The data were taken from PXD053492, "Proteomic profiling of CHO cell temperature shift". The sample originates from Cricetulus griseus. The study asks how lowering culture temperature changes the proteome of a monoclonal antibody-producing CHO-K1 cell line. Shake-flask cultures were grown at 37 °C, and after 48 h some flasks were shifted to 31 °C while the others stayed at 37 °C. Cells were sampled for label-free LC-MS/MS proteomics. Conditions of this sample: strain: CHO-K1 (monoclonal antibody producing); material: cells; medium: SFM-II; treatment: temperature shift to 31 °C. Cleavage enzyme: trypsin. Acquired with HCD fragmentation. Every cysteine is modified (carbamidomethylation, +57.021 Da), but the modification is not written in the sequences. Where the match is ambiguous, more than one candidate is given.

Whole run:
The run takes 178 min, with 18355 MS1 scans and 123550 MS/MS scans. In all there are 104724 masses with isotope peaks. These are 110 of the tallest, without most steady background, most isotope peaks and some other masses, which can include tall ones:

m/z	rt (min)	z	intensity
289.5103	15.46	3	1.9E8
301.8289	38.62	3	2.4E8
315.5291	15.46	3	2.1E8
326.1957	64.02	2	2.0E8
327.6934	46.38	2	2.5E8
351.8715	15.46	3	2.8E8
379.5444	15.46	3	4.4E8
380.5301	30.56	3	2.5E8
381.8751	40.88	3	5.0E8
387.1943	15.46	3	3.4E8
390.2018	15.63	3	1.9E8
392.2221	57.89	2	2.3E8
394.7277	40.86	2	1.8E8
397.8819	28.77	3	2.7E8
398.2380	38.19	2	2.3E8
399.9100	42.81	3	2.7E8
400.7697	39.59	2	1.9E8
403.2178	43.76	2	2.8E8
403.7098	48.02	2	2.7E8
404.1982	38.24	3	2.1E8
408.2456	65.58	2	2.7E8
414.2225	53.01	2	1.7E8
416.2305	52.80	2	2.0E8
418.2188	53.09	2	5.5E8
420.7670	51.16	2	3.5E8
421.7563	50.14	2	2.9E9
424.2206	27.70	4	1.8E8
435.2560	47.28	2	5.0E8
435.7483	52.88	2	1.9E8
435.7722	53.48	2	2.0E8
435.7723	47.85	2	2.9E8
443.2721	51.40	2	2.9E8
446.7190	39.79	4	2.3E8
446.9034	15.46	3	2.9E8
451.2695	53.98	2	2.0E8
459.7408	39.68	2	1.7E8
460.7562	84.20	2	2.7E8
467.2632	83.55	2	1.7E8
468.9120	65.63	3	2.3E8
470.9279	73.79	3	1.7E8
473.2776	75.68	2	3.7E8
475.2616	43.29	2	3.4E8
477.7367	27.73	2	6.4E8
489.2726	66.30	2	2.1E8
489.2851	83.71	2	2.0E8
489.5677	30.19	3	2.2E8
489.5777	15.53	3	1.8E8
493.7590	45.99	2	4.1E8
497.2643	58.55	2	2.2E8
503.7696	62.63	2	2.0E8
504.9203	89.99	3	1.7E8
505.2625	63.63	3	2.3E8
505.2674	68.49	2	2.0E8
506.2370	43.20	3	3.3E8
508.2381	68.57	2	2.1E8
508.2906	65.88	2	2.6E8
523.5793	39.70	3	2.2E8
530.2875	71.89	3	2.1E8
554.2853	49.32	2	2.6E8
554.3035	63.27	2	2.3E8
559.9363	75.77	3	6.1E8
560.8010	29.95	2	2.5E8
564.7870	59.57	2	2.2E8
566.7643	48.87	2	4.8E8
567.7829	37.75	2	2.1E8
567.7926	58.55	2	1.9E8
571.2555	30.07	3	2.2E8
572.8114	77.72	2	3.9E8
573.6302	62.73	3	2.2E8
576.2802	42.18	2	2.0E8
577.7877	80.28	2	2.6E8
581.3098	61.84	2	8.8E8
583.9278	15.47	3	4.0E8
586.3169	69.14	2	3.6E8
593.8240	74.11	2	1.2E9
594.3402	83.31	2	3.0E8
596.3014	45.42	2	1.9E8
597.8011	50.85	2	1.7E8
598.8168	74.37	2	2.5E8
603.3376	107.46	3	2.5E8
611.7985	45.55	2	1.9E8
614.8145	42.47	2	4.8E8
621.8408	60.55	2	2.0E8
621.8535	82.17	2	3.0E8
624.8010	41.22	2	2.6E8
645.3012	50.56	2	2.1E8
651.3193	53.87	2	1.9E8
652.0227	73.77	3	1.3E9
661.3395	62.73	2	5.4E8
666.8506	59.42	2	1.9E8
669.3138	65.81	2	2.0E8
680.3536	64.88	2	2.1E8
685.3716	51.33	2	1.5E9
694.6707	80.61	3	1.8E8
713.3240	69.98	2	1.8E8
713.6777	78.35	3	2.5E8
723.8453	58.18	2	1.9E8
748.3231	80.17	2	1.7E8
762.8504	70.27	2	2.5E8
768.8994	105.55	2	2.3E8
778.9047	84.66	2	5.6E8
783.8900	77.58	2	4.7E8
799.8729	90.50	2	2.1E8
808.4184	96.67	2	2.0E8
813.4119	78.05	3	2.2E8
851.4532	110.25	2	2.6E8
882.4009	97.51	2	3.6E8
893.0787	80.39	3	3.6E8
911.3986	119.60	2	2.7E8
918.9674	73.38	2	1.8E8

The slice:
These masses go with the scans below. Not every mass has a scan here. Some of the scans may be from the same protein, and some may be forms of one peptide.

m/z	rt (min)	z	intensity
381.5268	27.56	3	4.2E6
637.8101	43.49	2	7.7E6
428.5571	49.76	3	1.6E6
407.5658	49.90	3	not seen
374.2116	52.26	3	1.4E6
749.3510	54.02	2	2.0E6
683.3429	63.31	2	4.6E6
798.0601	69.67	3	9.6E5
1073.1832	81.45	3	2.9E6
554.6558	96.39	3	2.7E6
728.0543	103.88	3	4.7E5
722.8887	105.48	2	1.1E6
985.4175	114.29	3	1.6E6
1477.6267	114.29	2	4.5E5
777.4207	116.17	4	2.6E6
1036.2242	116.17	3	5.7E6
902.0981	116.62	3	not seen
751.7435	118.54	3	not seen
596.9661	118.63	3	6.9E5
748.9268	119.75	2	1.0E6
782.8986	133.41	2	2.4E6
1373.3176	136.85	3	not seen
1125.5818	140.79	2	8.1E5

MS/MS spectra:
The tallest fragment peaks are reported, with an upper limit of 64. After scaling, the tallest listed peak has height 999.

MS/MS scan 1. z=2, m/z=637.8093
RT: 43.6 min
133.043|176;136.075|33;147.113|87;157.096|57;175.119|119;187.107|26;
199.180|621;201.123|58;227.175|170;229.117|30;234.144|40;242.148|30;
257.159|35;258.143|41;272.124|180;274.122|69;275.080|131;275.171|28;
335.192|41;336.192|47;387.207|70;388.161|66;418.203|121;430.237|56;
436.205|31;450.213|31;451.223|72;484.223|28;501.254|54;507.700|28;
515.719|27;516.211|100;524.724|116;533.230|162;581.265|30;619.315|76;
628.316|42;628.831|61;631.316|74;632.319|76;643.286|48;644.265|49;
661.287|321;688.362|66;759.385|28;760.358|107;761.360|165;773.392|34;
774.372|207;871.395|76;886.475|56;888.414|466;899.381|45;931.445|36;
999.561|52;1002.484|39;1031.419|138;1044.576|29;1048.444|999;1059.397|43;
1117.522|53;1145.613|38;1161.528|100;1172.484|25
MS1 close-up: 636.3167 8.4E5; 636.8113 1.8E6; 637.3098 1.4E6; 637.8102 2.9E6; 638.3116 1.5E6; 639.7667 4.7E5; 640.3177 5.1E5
Matched peaks: y1 +R = 175.119, y3 +NE = 418.203, y4 +D = 533.230, y5 +Q = 661.287, y6 +L = 774.372, y7 +N = 888.414, y8 +C = 1048.444, y8++ = 524.724, y9 +I = 1161.528, y9++ = 581.265, b2 +II = 227.175, b3 +C = 387.207, y5-NH3 = 644.265, y7-NH3 = 871.395, y8-NH3 = 1031.419, y8-H2O++ = 515.719, b4-NH3 = 484.223, a2 = 199.180, internal LQ = 242.148, internal IC = 274.122, internal CN = 275.080, internal ICN = 388.161, imm(C(cam)) = 133.043
Potential peptides:
1. IICNLQDNER | 99%
Another precursor seems to contribute: GVDLQESNPASR (2+), giving b2 = 157.096, b3 = 272.124, y4 = 430.237, y6 = 631.316, y7 = 760.358

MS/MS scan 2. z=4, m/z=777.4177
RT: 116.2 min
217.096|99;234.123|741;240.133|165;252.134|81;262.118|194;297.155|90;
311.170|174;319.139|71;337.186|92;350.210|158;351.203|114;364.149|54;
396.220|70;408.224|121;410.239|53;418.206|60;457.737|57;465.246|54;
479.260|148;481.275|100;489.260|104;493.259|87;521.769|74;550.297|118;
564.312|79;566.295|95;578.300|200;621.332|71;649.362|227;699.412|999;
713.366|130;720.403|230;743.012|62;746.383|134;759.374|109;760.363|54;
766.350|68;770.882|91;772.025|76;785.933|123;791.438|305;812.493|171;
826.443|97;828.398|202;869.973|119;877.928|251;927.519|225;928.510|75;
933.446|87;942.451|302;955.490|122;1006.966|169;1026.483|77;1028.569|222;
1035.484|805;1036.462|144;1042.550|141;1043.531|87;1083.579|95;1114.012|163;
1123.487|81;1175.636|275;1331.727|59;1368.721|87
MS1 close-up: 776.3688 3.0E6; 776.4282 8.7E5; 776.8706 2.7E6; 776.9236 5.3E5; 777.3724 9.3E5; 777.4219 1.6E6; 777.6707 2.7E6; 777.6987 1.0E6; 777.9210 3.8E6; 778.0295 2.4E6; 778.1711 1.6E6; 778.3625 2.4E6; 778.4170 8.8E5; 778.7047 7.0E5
Matched peaks: y6 = 699.412, y6++ = 350.210, y7 +I = 812.493, y8 +D = 927.519, y9 +T = 1028.569, y10 +F = 1175.636, y12 +GV = 1331.727, y15++ +PAA = 785.933, y17++ +PA = 869.973, b3 +AAP = 240.133, b4 +A = 311.170, b5 +P = 408.224, b6 +A = 479.260, b7 +A = 550.297, b8 +A = 621.332, b9 +V = 720.403, b10 +A = 791.438, b17 = 1368.721, internal PPG = 252.134, internal PAAG = 297.155, internal APAP = 337.186, internal FTD = 364.149, internal PAAGV = 396.220, internal PAAAV = 410.239, internal PAPAAG = 465.246, internal PAAAVA = 481.275
Potential peptides:
1. AAPAPAAAVAPPGPSAAPAPAAGVFTDIPISNIR | 99%
Another precursor seems to contribute: NFGEEVDDDNLKELFSQFGK (3+), giving b2 = 262.118, b3 = 319.139, y3 = 351.203, y5 = 566.295, y7 = 826.443, y8 = 955.490, y9 = 1083.579

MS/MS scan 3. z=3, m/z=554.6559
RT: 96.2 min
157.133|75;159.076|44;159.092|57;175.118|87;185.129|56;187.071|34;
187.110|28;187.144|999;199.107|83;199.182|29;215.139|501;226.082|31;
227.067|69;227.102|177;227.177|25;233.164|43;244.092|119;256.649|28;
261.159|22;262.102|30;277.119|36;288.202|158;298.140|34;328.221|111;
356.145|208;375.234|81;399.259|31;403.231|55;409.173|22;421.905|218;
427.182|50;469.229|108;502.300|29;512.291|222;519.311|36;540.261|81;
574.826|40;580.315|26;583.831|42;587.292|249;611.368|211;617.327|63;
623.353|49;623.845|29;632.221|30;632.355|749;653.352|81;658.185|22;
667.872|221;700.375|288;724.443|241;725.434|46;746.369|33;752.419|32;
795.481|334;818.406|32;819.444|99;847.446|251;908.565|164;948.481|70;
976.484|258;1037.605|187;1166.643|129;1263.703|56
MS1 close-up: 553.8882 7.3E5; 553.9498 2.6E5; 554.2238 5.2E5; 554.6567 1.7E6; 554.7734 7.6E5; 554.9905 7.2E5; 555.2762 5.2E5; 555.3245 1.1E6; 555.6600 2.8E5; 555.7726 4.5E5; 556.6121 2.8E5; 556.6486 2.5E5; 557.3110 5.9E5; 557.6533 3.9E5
Matched peaks: y1 +R = 175.118, y2 +L = 288.202, y3 +S = 375.234, y4 +H = 512.291, y4++ = 256.649, y6 +LV = 724.443, y7 +A = 795.481, y8 +L = 908.565, y9 +E = 1037.605, y9++ = 519.311, y10 +E = 1166.643, y10++ = 583.831, y11 +P = 1263.703, y11++ = 632.355, y12++ +A = 667.872, b2 +TL = 215.139, b3 +I = 328.221, b4 +A = 399.259, y10-H2O++ = 574.826, y11-H2O++ = 623.353, y11-NH3++ = 623.845, a2 = 187.144, internal IA-CO = 157.133, internal IA = 185.129, internal PE-CO = 199.107, internal LI-CO = 199.182, internal PE = 227.102, internal LI = 227.177, internal APE = 298.140, internal PEE = 356.145, internal APEE = 427.182, internal PEEL = 469.229, internal PEELA = 540.261, internal PEELAL = 653.352
Potential peptides:
1. TLIAPEELALVHSLR | 99%

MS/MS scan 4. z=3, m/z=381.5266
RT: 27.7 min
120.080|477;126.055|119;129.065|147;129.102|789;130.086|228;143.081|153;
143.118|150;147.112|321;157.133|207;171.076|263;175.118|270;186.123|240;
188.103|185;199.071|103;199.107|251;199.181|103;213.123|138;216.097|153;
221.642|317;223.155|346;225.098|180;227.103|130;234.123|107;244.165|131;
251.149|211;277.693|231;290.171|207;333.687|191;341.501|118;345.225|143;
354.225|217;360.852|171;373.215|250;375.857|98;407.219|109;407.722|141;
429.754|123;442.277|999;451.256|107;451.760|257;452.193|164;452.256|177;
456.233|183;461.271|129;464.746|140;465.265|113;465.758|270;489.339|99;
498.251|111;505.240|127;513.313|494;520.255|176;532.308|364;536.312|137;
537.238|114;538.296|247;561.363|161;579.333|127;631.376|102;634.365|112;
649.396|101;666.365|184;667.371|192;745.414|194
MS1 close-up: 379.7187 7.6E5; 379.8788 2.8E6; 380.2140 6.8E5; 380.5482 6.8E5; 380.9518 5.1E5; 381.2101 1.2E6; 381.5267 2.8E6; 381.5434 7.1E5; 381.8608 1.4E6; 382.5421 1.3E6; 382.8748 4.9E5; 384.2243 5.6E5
Matched peaks: y1 +R = 175.118, y3 +AV = 345.225, y4 +P = 442.277, y4++ = 221.642, y5 +H = 579.333, y5++ = 290.171, y6 +S = 666.365, y6++ = 333.687, y7++ +F = 407.219, b2 +NT = 216.097, b2-NH3 = 199.071, a2 = 188.103, parent-NH3+++ = 375.857, imm(F) = 120.080
Potential peptides:
1. NTNFSHPAVR | 99%

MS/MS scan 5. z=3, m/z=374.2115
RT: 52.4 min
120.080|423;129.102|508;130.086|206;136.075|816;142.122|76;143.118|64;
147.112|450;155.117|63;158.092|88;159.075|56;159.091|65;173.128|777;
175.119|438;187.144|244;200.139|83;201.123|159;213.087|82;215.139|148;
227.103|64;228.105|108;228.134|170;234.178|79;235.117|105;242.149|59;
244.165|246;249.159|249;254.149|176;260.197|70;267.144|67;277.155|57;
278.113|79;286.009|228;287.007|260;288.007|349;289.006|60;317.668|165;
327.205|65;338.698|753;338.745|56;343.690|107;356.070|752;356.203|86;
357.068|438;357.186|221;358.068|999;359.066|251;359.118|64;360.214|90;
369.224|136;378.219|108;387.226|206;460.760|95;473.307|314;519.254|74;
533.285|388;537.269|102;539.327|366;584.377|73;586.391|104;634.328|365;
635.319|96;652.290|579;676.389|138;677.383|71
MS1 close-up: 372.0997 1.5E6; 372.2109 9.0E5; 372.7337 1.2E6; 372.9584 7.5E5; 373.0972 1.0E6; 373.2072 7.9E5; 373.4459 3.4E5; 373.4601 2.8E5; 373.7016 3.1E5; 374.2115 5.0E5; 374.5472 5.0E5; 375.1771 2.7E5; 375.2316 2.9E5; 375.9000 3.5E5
Matched peaks: y1 +R = 175.119, y3 +PP = 369.224, y5 +GL = 539.327, y6 +H = 676.389, y6++ = 338.698, y7++ +P = 387.226, y8++ +F = 460.760, b2 +TV = 201.123, y1-NH3 = 158.092, a2 = 173.128, imm(F) = 120.080
Potential peptides:
1. TVFPHGLPPR | 99%

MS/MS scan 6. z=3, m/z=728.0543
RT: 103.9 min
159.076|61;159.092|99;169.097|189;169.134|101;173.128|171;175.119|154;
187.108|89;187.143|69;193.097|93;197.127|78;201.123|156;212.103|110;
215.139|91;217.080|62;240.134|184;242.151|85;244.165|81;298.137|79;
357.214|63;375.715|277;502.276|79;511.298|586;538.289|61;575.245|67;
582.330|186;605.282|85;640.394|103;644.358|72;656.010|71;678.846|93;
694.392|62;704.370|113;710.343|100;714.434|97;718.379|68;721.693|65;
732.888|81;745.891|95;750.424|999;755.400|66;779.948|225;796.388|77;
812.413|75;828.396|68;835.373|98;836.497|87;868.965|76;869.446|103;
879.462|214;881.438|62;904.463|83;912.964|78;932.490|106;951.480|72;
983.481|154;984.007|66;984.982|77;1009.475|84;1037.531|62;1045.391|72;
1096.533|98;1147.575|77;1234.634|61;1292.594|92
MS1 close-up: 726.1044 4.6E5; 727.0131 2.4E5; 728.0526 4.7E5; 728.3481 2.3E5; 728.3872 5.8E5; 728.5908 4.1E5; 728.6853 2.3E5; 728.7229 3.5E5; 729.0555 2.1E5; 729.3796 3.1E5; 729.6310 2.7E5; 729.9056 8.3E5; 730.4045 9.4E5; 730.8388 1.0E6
Matched peaks: y1 +R = 175.119, y5 = 511.298, y6 +A = 582.330, y8 +PA = 750.424, y8++ = 375.715, y9 +E = 879.462, y11 +SA = 1037.531, b4 = 357.214, b7 +LAV = 640.394, y10-H2O = 932.490, y17-H2O++ = 812.413, y19-H2O++ = 904.463, b3-H2O = 240.134, internal AS = 159.076, internal PA = 169.097, internal SV = 187.108, internal AEP = 298.137
Potential peptides:
1. IGSVLAVYEAAASAEPAAPAPAR | 90%

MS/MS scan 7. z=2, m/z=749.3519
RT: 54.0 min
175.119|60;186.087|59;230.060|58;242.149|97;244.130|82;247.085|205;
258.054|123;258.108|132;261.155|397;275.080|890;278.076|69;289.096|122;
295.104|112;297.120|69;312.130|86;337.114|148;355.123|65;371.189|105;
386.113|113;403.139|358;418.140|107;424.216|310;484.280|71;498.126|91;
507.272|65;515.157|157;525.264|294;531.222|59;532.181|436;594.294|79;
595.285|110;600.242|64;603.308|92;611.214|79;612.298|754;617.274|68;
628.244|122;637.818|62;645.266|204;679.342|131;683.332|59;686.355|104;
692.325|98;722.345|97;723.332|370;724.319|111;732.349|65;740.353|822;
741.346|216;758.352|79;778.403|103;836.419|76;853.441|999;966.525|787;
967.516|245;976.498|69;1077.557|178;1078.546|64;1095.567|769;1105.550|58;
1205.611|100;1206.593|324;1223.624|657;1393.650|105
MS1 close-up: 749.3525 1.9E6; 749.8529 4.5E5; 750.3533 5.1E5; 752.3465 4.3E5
Matched peaks: y2 +NK = 261.155, y3 +Y = 424.216, y4 +T = 525.264, y5 +S = 612.298, y6 +Q = 740.353, y7 +L = 853.441, y8 +L = 966.525, y9 +E = 1095.567, y10 +Q = 1223.624, y11++ +C = 692.325, b2 +NC = 275.080, b3 +Q = 403.139, b4 +E = 532.181, b5 +L = 645.266, b6 +L = 758.352, y2-NH3 = 244.130, y6-H2O = 722.345, y6-NH3 = 723.332, y7-NH3 = 836.419, y9-H2O = 1077.557, y9-NH3 = 1078.546, y10-H2O = 1205.611, y10-NH3 = 1206.593, y10-H2O++ = 603.308, y11-H2O++ = 683.332, b2-NH3 = 258.054, b3-NH3 = 386.113, b4-NH3 = 515.157, b5-NH3 = 628.244, a2 = 247.085, a5 = 617.274, internal LQ = 242.149, internal QE = 258.108, internal CQ = 289.096, internal QEL = 371.189, internal CQE = 418.140, internal CQEL = 531.222
Potential peptides:
1. NCQELLQSTYNK | 99%

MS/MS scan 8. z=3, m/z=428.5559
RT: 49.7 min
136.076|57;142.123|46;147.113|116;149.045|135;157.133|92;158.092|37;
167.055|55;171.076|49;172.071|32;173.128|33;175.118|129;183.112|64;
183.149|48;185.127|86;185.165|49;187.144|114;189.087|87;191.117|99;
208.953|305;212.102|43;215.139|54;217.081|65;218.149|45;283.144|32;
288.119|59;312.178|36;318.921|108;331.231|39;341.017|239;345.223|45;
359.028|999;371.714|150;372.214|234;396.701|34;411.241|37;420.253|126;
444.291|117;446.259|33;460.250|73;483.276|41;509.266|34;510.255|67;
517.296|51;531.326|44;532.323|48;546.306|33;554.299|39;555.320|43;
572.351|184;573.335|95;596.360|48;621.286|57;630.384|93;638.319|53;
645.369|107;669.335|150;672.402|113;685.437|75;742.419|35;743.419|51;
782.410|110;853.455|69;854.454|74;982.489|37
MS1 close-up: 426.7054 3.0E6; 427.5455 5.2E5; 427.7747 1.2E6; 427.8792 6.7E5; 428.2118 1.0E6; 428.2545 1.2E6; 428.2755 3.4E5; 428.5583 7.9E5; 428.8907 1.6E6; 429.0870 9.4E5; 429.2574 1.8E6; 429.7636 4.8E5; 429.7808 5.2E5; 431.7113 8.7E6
Matched peaks: y1 +R = 175.118, y2 +H = 312.178, y4 +EL = 554.299, y5 +D = 669.335, y6 +I = 782.410, y7 +A = 853.455, y8 +E = 982.489, b2 +IT = 215.139, y1-NH3 = 158.092, a2 = 187.144, y7 13C = 854.454
Potential peptides:
1. ITSEAIDELHR | 90%
Another precursor seems to contribute: LPNSVLGR (2+), giving y3 = 345.223, y4 = 444.291, y5 = 531.326, y6 = 645.369, y7 = 742.419

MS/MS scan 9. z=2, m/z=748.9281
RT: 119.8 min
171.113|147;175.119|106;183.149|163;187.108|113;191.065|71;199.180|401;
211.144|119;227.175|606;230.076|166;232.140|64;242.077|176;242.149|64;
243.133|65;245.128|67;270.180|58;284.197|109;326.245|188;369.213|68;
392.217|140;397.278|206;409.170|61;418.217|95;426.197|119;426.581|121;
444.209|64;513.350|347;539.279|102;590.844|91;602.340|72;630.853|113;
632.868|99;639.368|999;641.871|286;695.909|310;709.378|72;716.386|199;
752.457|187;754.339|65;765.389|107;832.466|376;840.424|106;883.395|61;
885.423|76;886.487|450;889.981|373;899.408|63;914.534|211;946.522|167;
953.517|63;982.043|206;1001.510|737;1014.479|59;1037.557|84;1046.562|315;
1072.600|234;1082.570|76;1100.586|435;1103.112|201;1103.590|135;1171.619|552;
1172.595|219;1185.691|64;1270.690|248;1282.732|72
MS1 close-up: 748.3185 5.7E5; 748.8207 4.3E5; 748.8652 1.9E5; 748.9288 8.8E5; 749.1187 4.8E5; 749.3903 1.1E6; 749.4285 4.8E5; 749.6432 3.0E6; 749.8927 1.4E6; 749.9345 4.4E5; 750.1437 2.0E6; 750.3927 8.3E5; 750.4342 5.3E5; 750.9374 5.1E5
Matched peaks: y1 +R = 175.119, y2 +G = 232.140, y3 +W = 418.217, y5 +AL = 602.340, y6 +N = 716.386, y8 +GI = 886.487, y9 +D = 1001.510, y10 +V = 1100.586, y11 +A = 1171.619, y12 +V = 1270.690, b2 +LL = 227.175, b3 +V = 326.245, b4 +A = 397.278, y10-H2O = 1082.570, a2 = 199.180, internal VAV = 270.180, internal LVA = 284.197
Potential peptides:
1. LLVAVDGINALWGR | 99%

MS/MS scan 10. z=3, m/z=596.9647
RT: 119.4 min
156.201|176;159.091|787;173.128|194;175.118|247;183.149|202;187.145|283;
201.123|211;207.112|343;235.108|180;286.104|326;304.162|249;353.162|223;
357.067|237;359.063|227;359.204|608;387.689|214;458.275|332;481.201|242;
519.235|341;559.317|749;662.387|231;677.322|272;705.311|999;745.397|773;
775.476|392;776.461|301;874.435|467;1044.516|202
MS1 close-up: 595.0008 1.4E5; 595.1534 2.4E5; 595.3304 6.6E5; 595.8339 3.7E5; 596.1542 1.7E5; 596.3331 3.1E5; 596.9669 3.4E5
Matched peaks: y1 +R = 175.118, y3 +PS = 359.204, y4 +V = 458.275, y5 +T = 559.317, y6 +W = 745.397, y7 +E = 874.435, b4 = 519.235, b5 +W = 705.311, b5++ = 353.162, a5 = 677.322, internal TV-CO = 173.128, internal TV = 201.123, internal SF-CO = 207.112, internal SF = 235.108, imm(W) = 159.091
Potential peptides:
1. HSFFWPLEWTVPSR | 99%

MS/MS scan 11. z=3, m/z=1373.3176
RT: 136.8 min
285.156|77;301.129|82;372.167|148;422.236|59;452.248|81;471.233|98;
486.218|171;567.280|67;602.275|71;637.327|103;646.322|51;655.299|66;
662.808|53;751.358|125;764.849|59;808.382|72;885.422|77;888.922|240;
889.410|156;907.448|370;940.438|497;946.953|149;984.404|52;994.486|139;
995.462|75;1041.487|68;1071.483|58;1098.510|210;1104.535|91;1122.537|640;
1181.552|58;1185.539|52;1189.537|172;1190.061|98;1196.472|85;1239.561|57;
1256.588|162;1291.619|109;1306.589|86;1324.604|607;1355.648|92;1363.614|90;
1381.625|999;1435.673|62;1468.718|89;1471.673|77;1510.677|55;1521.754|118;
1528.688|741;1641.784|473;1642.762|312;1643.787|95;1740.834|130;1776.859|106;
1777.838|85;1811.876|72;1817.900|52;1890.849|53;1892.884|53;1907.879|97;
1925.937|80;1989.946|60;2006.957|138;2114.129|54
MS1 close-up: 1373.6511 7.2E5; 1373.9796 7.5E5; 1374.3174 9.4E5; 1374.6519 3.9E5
Matched peaks: y4 = 452.248, y5 +D = 567.280, y8 +PFE = 940.438, y9 +T = 1041.487, y10 +G = 1098.510, y12 +PE = 1324.604, y12++ = 662.808, y13 +G = 1381.625, y14 +F = 1528.688, y14++ = 764.849, y15 +I = 1641.784, y16 +V = 1740.834, y17 +A = 1811.876, y18 +N = 1925.937, b4 = 486.218, b7 +PPA = 751.358, b8 +G = 808.382, b9 +V = 907.448, b10 +S = 994.486, b12 +GA = 1122.537, b15 +PSE = 1435.673, b18 +NNI = 1776.859, b19 +M = 1907.879, b20 +V = 2006.957, y12-H2O = 1306.589, y13-H2O = 1363.614, y14-H2O = 1510.677, b12-H2O = 1104.535, b19-NH3 = 1890.849, b20-NH3 = 1989.946, internal NAV = 285.156, internal WN = 301.129, internal WNA = 372.167, internal PPAGV = 422.236, internal VWNA = 471.233, internal PSENNI = 655.299
Potential peptides:
1. LQEDPPAGVSGAPSENNIMVWNAVIFGPEGTPFEDGTFK | 99%

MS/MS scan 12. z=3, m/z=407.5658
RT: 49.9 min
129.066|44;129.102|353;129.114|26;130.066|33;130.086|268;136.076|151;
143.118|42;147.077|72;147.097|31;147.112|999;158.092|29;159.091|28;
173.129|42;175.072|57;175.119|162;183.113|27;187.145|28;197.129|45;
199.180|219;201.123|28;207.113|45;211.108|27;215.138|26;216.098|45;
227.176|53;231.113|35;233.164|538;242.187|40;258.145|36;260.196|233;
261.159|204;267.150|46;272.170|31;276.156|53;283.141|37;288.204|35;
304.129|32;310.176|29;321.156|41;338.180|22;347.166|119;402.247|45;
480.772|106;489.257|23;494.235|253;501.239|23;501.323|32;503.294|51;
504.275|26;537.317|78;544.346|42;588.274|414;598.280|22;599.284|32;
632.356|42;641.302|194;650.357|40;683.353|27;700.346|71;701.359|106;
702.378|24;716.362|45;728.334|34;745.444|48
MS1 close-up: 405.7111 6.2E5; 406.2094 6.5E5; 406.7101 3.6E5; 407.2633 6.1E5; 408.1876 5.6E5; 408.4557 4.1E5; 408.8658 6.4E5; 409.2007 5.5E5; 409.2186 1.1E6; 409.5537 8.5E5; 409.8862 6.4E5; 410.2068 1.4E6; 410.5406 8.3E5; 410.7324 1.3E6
Matched peaks: y1 +K = 147.112, y2 +E = 276.156, y4 +VE = 504.275, y5 +K = 632.356, y6 +I = 745.444, y8++ +SQ = 480.772, y9++ +L = 537.317, b2 +FL = 261.159, y1-H2O = 129.102, y1-NH3 = 130.086, y2-H2O = 258.145, y2-NH3++ = 130.066, a2 = 233.164
Potential peptides:
1. FLSQIKVEEK | 99%

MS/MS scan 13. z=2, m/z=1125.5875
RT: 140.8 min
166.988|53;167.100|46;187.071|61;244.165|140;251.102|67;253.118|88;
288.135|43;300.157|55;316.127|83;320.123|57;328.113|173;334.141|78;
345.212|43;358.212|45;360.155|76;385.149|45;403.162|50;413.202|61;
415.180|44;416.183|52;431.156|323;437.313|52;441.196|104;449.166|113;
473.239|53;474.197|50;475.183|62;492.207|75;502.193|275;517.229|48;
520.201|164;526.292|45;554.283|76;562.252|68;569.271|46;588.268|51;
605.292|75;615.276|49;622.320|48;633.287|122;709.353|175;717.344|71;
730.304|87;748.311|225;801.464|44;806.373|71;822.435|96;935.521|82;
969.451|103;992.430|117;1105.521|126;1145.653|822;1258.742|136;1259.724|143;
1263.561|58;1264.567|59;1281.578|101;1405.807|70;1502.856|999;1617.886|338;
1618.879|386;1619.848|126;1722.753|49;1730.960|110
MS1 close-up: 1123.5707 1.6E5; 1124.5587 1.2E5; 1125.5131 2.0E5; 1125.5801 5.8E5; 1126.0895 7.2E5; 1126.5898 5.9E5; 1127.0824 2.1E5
Matched peaks: y2 +PK = 244.165, y3 +T = 345.212, y5 +NY = 622.320, y6 +S = 709.353, y7 +I = 822.435, y8 +L = 935.521, y10 +PI = 1145.653, y11 +L = 1258.742, y12 +F = 1405.807, y13 +P = 1502.856, y14 +D = 1617.886, y15 +L = 1730.960, b2 +EG = 187.071, b3 +F = 334.141, b4 +D = 449.166, b5 +A = 520.201, b6 +L = 633.287, b7 +D = 748.311, b9 +PF = 992.430, b10 +L = 1105.521, y5-NH3 = 605.292, b3-H2O = 316.127, b4-H2O = 431.156, b5-H2O = 502.193, b6-H2O = 615.276, b7-H2O = 730.304, a5 = 492.207, internal DAL = 300.157, internal GFD = 320.123, internal PFL = 358.212, internal DPF = 360.155, internal DALD = 415.180, internal LPIL = 437.313, internal LDPF = 473.239, y14 13C = 1618.879
Potential peptides:
1. EGFDALDPFLPILISNYTPK | 99%

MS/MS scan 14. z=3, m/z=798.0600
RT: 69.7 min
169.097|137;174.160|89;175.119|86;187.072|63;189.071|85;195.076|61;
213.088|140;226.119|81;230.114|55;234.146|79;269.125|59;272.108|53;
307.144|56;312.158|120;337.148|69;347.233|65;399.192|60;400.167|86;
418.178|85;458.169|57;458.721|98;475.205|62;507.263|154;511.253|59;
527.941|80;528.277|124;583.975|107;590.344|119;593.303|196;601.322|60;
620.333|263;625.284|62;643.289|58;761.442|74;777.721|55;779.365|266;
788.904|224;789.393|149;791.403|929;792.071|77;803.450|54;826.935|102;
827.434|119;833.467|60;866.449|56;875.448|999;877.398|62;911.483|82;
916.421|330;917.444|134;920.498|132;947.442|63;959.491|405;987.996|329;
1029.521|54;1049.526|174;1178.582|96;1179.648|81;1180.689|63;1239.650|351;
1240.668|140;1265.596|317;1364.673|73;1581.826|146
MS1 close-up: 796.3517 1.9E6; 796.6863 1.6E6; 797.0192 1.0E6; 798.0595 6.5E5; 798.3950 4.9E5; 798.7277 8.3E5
Matched peaks: y1 +R = 175.119, y5 = 593.303, y7 +GE = 779.365, y8 +H = 916.421, y8++ = 458.721, y9 +I = 1029.521, y11 +PL = 1239.650, y11++ = 620.333, y15 = 1581.826, y15++ = 791.403, y16++ +A = 826.935, y17++ +P = 875.448, y19++ +PA = 959.491, y20++ +G = 987.996, b2 +MG = 189.071, b4 +TQ = 418.178, b5 +G = 475.205, b7 +PA = 643.289, y17-H2O++ = 866.449, b3-H2O = 272.108, b4-H2O = 400.167, b5-NH3 = 458.169, b7-H2O = 625.284, parent-H2O+++ = 792.071, internal PA = 169.097, internal GE = 187.072, internal GPA = 226.119, internal TQ = 230.114, internal PAPSSA = 511.253, y16++ 13C = 827.434
Potential peptides:
1. MGTQGPAPAPSSAPLIHGEPSSFR | 99%
Another precursor seems to contribute: ETVSEESNVLCLSK (2+), giving y2 = 234.146, y3 = 347.233, y4 = 507.263, y9 = 1049.526, y10 = 1178.582, y12 = 1364.673

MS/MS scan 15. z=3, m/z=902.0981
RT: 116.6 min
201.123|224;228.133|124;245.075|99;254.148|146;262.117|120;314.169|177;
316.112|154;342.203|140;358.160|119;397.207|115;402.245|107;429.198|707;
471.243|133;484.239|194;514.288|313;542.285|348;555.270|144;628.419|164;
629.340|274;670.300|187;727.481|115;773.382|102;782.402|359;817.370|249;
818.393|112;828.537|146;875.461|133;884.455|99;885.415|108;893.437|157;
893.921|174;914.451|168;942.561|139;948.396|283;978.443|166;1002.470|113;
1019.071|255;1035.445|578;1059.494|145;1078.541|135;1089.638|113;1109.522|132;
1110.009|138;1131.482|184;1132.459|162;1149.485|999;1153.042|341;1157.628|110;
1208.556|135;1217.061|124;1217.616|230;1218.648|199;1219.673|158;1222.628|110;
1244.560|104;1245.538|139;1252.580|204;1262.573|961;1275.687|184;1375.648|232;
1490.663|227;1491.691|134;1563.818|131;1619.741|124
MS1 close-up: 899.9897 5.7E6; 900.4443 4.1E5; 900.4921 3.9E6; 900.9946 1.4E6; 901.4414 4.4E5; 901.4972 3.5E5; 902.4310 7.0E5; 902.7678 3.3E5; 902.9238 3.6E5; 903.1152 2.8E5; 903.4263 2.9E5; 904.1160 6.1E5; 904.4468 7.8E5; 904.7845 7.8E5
Matched peaks: y4 = 402.245, y6 +LL = 628.419, y7 +V = 727.481, y8 +T = 828.537, y9 +N = 942.561, y10 +F = 1089.638, y12 +GE = 1275.687, y20++ = 1109.522, y21++ +S = 1153.042, y22++ +Q = 1217.061, y23++ +A = 1252.580, b2 +VT = 201.123, y12-H2O++ = 629.340, y22-NH3++ = 1208.556, b3-H2O = 254.148
Potential peptides:
1. VTAQSTNSEETMQGEFNTVLLAVGR, carrying a sodium ion in place of a proton (+21.982 Da) at an undetermined site | 40%

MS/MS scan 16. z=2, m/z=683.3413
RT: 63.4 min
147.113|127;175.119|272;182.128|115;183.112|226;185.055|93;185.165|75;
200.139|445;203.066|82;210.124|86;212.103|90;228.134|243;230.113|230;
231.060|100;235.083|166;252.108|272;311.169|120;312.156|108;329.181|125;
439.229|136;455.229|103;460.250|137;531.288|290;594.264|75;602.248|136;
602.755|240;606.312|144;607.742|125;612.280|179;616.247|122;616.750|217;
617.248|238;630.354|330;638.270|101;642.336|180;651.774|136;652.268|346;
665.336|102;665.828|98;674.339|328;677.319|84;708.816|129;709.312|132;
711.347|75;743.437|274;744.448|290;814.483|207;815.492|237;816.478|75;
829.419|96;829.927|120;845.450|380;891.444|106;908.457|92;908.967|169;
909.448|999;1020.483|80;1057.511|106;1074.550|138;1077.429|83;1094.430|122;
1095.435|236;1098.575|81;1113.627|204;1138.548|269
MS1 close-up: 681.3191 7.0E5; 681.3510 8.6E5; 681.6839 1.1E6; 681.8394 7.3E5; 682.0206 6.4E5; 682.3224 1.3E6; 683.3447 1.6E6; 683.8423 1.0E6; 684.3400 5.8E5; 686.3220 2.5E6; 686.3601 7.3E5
Matched peaks: y1 +K = 147.113, y5 = 612.280, y6 +V = 711.347, y8 +PT = 909.448, y8++ = 455.229, y10 +TQ = 1138.548, b2 +QV = 228.134, b3 +T = 329.181, y8-CH4SO = 845.450, y8-H2O = 891.444, y9-NH3 = 1020.483, y10-CH4SO = 1074.550, b2-H2O = 210.124, b3-H2O = 311.169, b3-NH3 = 312.156, b4-H2O = 439.229, a2 = 200.139, parent-H2O++ = 674.339
Potential peptides:
1. QVTQPTVGM(ox)NFK | 99%

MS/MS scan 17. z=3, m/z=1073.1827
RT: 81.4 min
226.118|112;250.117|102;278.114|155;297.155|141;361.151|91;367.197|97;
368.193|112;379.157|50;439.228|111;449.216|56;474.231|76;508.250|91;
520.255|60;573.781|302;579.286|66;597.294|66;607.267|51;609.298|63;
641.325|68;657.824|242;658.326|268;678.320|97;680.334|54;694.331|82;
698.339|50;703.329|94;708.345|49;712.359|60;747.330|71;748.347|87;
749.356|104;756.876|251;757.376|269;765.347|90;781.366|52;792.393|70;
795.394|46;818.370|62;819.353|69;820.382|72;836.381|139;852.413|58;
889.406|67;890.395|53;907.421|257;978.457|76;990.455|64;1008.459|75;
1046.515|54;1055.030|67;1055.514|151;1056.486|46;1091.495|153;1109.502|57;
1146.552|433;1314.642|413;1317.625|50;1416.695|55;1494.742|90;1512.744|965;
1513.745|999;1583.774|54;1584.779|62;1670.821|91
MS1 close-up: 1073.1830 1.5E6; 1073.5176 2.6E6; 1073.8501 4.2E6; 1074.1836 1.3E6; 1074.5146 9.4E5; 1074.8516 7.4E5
Matched peaks: y4 = 449.216, y5 +A = 520.255, y7 +SA = 678.320, y8 +A = 749.356, y9 +A = 820.382, y11 +AS = 978.457, y13 +PA = 1146.552, y13++ = 573.781, y14++ +A = 609.298, y15 +P = 1314.642, y15++ = 657.824, y16++ +T = 708.345, y17 +P = 1512.744, y17++ = 756.876, y18 +A = 1583.774, y18++ = 792.393, y19 +S = 1670.821, y24++ = 1055.030, b2 +NY = 278.114, b3 +T = 379.157, b5 +LD = 607.267, b7 +SA = 765.347, b8 +A = 836.381, b9 +A = 907.421, b10 +T = 1008.459, b11 +T = 1109.502, y17-H2O = 1494.742, y24-NH3++ = 1046.515, b3-H2O = 361.151, b4-H2O = 474.231, b7-H2O = 747.330, b8-H2O = 818.370, b8-NH3 = 819.353, b9-H2O = 889.406, b9-NH3 = 890.395, b10-H2O = 990.455, b11-H2O = 1091.495, a2 = 250.117, internal PQ = 226.118, internal PQA = 297.155, internal APTP = 367.197, internal PQAA = 368.193, internal PQAAA = 439.228, y15++ 13C = 658.326, y17++ 13C = 757.376, y17 13C = 1513.745, y18 13C = 1584.779
Potential peptides:
1. NYTLDSAAATTPQAAASAPTPAPAASAASAAACAK | 99%

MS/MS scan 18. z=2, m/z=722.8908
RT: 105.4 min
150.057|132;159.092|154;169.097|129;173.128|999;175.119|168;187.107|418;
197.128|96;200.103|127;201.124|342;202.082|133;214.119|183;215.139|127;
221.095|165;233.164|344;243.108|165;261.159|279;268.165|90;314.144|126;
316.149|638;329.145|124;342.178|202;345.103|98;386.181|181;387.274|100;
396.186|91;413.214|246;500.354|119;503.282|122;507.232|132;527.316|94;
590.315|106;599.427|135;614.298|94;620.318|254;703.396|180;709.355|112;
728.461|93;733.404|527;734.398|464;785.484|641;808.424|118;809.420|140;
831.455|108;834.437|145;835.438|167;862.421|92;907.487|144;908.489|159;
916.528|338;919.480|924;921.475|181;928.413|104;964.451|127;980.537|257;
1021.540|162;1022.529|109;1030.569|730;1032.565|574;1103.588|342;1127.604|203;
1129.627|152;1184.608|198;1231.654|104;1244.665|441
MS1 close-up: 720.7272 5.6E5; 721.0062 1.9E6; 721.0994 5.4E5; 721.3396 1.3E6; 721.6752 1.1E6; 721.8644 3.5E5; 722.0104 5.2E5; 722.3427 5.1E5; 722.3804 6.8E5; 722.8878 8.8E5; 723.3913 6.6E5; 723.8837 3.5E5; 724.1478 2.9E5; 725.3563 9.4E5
Matched peaks: y1 +R = 175.119, y3 +LV = 387.274, y4 +L = 500.354, y5 +V = 599.427, y6 +E = 728.461, y7 +G = 785.484, y8 +M = 916.528, y9 +N = 1030.569, y10 +V = 1129.627, y11 +D = 1244.665, b2 +SI = 201.124, b3 +D = 316.149, b9-NH3 = 928.413, a2 = 173.128, internal DVN = 329.145
Potential peptides:
1. SIDVNMGEVLLVR | 99%

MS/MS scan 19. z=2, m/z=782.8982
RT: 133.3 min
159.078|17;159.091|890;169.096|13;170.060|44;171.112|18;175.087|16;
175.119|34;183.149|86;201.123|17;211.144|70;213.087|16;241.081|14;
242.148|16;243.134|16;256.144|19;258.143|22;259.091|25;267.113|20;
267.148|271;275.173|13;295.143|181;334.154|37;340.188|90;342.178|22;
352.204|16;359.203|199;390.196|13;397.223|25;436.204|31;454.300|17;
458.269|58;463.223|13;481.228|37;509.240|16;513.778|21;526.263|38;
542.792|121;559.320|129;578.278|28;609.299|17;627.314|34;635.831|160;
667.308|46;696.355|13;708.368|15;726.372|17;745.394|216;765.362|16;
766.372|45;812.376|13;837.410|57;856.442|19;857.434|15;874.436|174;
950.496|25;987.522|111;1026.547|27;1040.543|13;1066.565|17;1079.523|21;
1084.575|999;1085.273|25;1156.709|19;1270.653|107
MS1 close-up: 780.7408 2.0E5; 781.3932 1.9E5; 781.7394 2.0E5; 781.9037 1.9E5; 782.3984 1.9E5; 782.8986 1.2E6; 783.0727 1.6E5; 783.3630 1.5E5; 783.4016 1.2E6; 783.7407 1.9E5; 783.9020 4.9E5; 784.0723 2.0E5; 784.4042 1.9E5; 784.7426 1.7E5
Compared with scan 10, this peptide measures about 224.09 Da lighter. The peaks in common include scan 10's y1, y3, y4, y5, y6 and y7. Shifted by that mass: that scan's b4 to 295.143 (b2 here), b5 to 481.228 (b3 here).
Matched peaks: y1 +R = 175.119, y3 +PS = 359.203, y4 +V = 458.269, y5 +T = 559.320, y6 +W = 745.394, y7 +E = 874.436, y8 +L = 987.522, y9 +P = 1084.575, y9++ = 542.792, y10 +W = 1270.653, y10++ = 635.831, b2 +FF = 295.143, b3 +W = 481.228, b4 +P = 578.278, y3-NH3 = 342.178, y7-H2O = 856.442, y9-H2O = 1066.565, y10-NH3++ = 627.314, a2 = 267.148, internal PL-CO = 183.149, internal TV = 201.123, internal PL = 211.144, internal LE = 243.134, internal FW = 334.154, internal PLE = 340.188, internal WPL = 397.223, internal WPLE = 526.263, imm(W) = 159.091
Potential peptides:
1. FFWPLEWTVPSR | 99%

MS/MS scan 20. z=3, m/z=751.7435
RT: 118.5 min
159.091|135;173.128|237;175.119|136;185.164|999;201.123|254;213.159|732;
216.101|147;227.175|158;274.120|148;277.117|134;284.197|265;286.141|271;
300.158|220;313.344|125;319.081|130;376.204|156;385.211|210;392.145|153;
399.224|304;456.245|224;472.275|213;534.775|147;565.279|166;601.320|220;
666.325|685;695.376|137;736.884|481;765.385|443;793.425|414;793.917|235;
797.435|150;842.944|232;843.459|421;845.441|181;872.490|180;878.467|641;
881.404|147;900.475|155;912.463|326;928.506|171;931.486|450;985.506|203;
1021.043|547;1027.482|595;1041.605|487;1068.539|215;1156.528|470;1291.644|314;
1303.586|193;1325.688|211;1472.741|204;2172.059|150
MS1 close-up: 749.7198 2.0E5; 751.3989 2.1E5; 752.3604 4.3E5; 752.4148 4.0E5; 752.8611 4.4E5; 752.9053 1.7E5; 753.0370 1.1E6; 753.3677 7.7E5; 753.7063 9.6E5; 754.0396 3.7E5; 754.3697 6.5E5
Matched peaks: y4 = 472.275, y8 = 931.486, y9 +H = 1068.539, y9++ = 534.775, y12 +SGL = 1325.688, y13 +F = 1472.741, y13++ = 736.884, y14++ +I = 793.425, y15++ +V = 842.944, y16++ +A = 878.467, y18++ +DV = 985.506, y19++ +A = 1021.043, b2 +VL = 213.159, b3 +A = 284.197, b4 +D = 399.224, a2 = 185.164, internal ADV = 286.141
Potential peptides:
1. VLADVAVIFSGLHPTNFPVEK | 99%
Another precursor seems to contribute: LSFEDFVTMTASR (2+), giving y1 = 175.119, b2 = 201.123, y5 = 565.279, y6 = 666.325, y8 = 912.463, y9 = 1027.482, y10 = 1156.528

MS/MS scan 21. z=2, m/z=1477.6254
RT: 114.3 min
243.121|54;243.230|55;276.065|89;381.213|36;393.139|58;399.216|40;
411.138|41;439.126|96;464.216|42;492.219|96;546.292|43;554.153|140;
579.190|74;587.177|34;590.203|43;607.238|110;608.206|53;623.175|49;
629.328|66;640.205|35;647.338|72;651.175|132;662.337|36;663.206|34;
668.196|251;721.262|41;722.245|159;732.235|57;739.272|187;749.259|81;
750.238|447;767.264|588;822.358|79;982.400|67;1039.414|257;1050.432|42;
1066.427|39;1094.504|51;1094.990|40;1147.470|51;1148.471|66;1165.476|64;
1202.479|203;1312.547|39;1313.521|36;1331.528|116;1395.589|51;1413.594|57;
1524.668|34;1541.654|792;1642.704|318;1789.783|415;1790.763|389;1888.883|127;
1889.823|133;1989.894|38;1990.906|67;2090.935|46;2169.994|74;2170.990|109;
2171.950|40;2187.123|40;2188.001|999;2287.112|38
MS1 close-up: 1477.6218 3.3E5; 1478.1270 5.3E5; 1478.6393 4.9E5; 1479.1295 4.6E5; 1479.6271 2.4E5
Matched peaks: y6 = 662.337, y7 +C = 822.358, y8 +C = 982.400, y9 +G = 1039.414, y10 +Y = 1202.479, y11 +E = 1331.528, y13 +PL = 1541.654, y14 +T = 1642.704, y15 +F = 1789.783, y17 +TV = 1989.894, y18 +T = 2090.935, y19 +P = 2188.001, y19++ = 1094.504, b2 +CD = 276.065, b3 +Y = 439.126, b4 +D = 554.153, b5 +N = 668.196, b6 +V = 767.264, b9 +PTT = 1066.427, b10 +V = 1165.476, b11 +F = 1312.547, b12 +T = 1413.594, y11-H2O = 1313.521, y19-H2O = 2169.994, y19-NH3 = 2170.990, b5-NH3 = 651.175, b6-H2O = 749.259, b6-NH3 = 750.238, b10-H2O = 1147.470, b10-NH3 = 1148.471, b12-H2O = 1395.589, a3 = 411.138, a5 = 640.205, a6 = 739.272, internal YDN = 393.139, internal PTTVF = 546.292, internal PTTVFT = 647.338, y17 13C = 1990.906
Potential peptides:
1. CDYDNVPTTVFTPLEYGCCGLSEEK | 99%

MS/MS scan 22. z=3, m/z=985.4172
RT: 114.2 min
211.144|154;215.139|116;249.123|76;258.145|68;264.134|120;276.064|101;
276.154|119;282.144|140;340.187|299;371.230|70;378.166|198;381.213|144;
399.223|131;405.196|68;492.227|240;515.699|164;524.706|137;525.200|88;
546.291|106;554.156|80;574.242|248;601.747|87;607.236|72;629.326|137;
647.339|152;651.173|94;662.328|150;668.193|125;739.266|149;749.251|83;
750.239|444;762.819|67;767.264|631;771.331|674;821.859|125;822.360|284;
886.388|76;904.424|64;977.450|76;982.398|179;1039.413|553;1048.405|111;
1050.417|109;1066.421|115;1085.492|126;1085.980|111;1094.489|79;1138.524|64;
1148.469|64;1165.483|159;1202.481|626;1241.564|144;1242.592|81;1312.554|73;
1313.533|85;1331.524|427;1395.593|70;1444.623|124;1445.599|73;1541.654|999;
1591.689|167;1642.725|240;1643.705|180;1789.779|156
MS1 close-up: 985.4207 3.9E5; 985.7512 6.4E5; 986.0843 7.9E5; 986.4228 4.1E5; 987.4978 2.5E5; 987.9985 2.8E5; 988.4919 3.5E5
The same neutral mass as scan 21, at another charge and at about the same time. Shared peaks include that scan's y8, y9, y10, y11, y13, y14, y15 and y19++.
Matched peaks: y2 +EK = 276.154, y3 +E = 405.196, y4 +S = 492.227, y6 +GL = 662.328, y7 +C = 822.360, y8 +C = 982.398, y9 +G = 1039.413, y10 +Y = 1202.481, y10++ = 601.747, y11 +E = 1331.524, y12 +L = 1444.623, y13 +P = 1541.654, y13++ = 771.331, y14 +T = 1642.725, y14++ = 821.859, y15 +F = 1789.779, y19++ = 1094.489, b2 +CD = 276.064, b4 +YD = 554.156, b5 +N = 668.193, b6 +V = 767.264, b9 +PTT = 1066.421, b10 +V = 1165.483, b11 +F = 1312.554, y2-H2O = 258.145, y11-H2O = 1313.533, y13-NH3++ = 762.819, y15-H2O++ = 886.388, y19-H2O++ = 1085.492, y19-NH3++ = 1085.980, b5-NH3 = 651.173, b6-H2O = 749.251, b6-NH3 = 750.239, b9-H2O = 1048.405, b10-NH3 = 1148.469, b12-H2O = 1395.593, a6 = 739.266, internal PL = 211.144, internal FT = 249.123, internal PLE = 340.187, internal VPTT = 399.223, internal PTTVF = 546.291, internal PTTVFT = 647.339
Potential peptides:
1. CDYDNVPTTVFTPLEYGCCGLSEEK | 99%

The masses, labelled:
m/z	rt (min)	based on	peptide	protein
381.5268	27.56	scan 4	NTNFSHPAVR	Dap3
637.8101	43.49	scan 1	IICNLQDNER	Thioredoxin reductase 1, cytoplasmic (A0A8C2M8P0)
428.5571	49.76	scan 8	ITSEAIDELHR	Ttf2
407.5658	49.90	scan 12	FLSQIKVEEK	Dap3
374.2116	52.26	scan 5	TVFPHGLPPR	Dap3
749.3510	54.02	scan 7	NCQELLQSTYNK	Dap3
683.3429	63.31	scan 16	QVTQPTVGM(ox)NFK	RPS17
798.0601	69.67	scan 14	MGTQGPAPAPSSAPLIHGEPSSFR	RNA polymerase II subunit A C-terminal domain phosphatase (A0A8C2MS52)
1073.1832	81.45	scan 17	NYTLDSAAATTPQAAASAPTPAPAASAASAAACAK	Dlat
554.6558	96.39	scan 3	TLIAPEELALVHSLR	Dap3
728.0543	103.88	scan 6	IGSVLAVYEAAASAEPAAPAPAR	RNA polymerase II subunit A C-terminal domain phosphatase (A0A8C2MS52)
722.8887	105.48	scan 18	SIDVNMGEVLLVR	Dlat
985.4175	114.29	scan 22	CDYDNVPTTVFTPLEYGCCGLSEEK	Thioredoxin reductase 1, cytoplasmic (A0A8C2M8P0)
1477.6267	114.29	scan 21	CDYDNVPTTVFTPLEYGCCGLSEEK	Thioredoxin reductase 1, cytoplasmic (A0A8C2M8P0)
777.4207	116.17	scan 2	AAPAPAAAVAPPGPSAAPAPAAGVFTDIPISNIR	Dlat
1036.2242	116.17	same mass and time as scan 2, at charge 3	AAPAPAAAVAPPGPSAAPAPAAGVFTDIPISNIR	Dlat
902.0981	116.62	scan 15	VTAQSTNSEETMQGEFNTVLLAVGR plus a sodium ion in place of a proton (+21.982 Da), site not determined (only a guess)	Thioredoxin reductase 1, cytoplasmic (A0A8C2M8P0), if the peptide is right
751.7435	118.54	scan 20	VLADVAVIFSGLHPTNFPVEK	RNA polymerase II subunit A C-terminal domain phosphatase (A0A8C2MS52)
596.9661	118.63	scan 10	HSFFWPLEWTVPSR	Thioredoxin reductase 1, cytoplasmic (A0A8C2M8P0)
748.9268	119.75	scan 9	LLVAVDGINALWGR	Dap3
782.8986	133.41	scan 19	FFWPLEWTVPSR	Thioredoxin reductase 1, cytoplasmic (A0A8C2M8P0)
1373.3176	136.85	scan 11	LQEDPPAGVSGAPSENNIMVWNAVIFGPEGTPFEDGTFK	Ube2a
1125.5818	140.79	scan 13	EGFDALDPFLPILISNYTPK	Dap3

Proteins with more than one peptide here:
- Scans 1, 10, 19, 21 and 22: 4 peptides of Thioredoxin reductase 1, cytoplasmic (A0A8C2M8P0). These scans cover residues 503-527, 541-554 and 563-572 of its 635 residues. Scan 15 may belong here too.
- Scans 2, 17 and 18: 3 peptides of Acetyltransferase component of pyruvate dehydrogenase complex (Dlat, G3H2H5). These scans cover residues 177-211, 395-428 and 448-460 of its 646 residues.
- Scans 3, 4, 5, 7, 9, 12 and 13: 7 peptides of Small ribosomal subunit protein mS29 (Dap3, G3HC35). These scans cover residues 70-79, 107-116, 157-168, 191-200, 251-264, 273-287 and 325-344 of its 391 residues.
- Scans 6, 14 and 20: 3 peptides of RNA polymerase II subunit A C-terminal domain phosphatase (A0A8C2MS52). These scans cover residues 45-67, 615-635 and 766-789 of its 952 residues.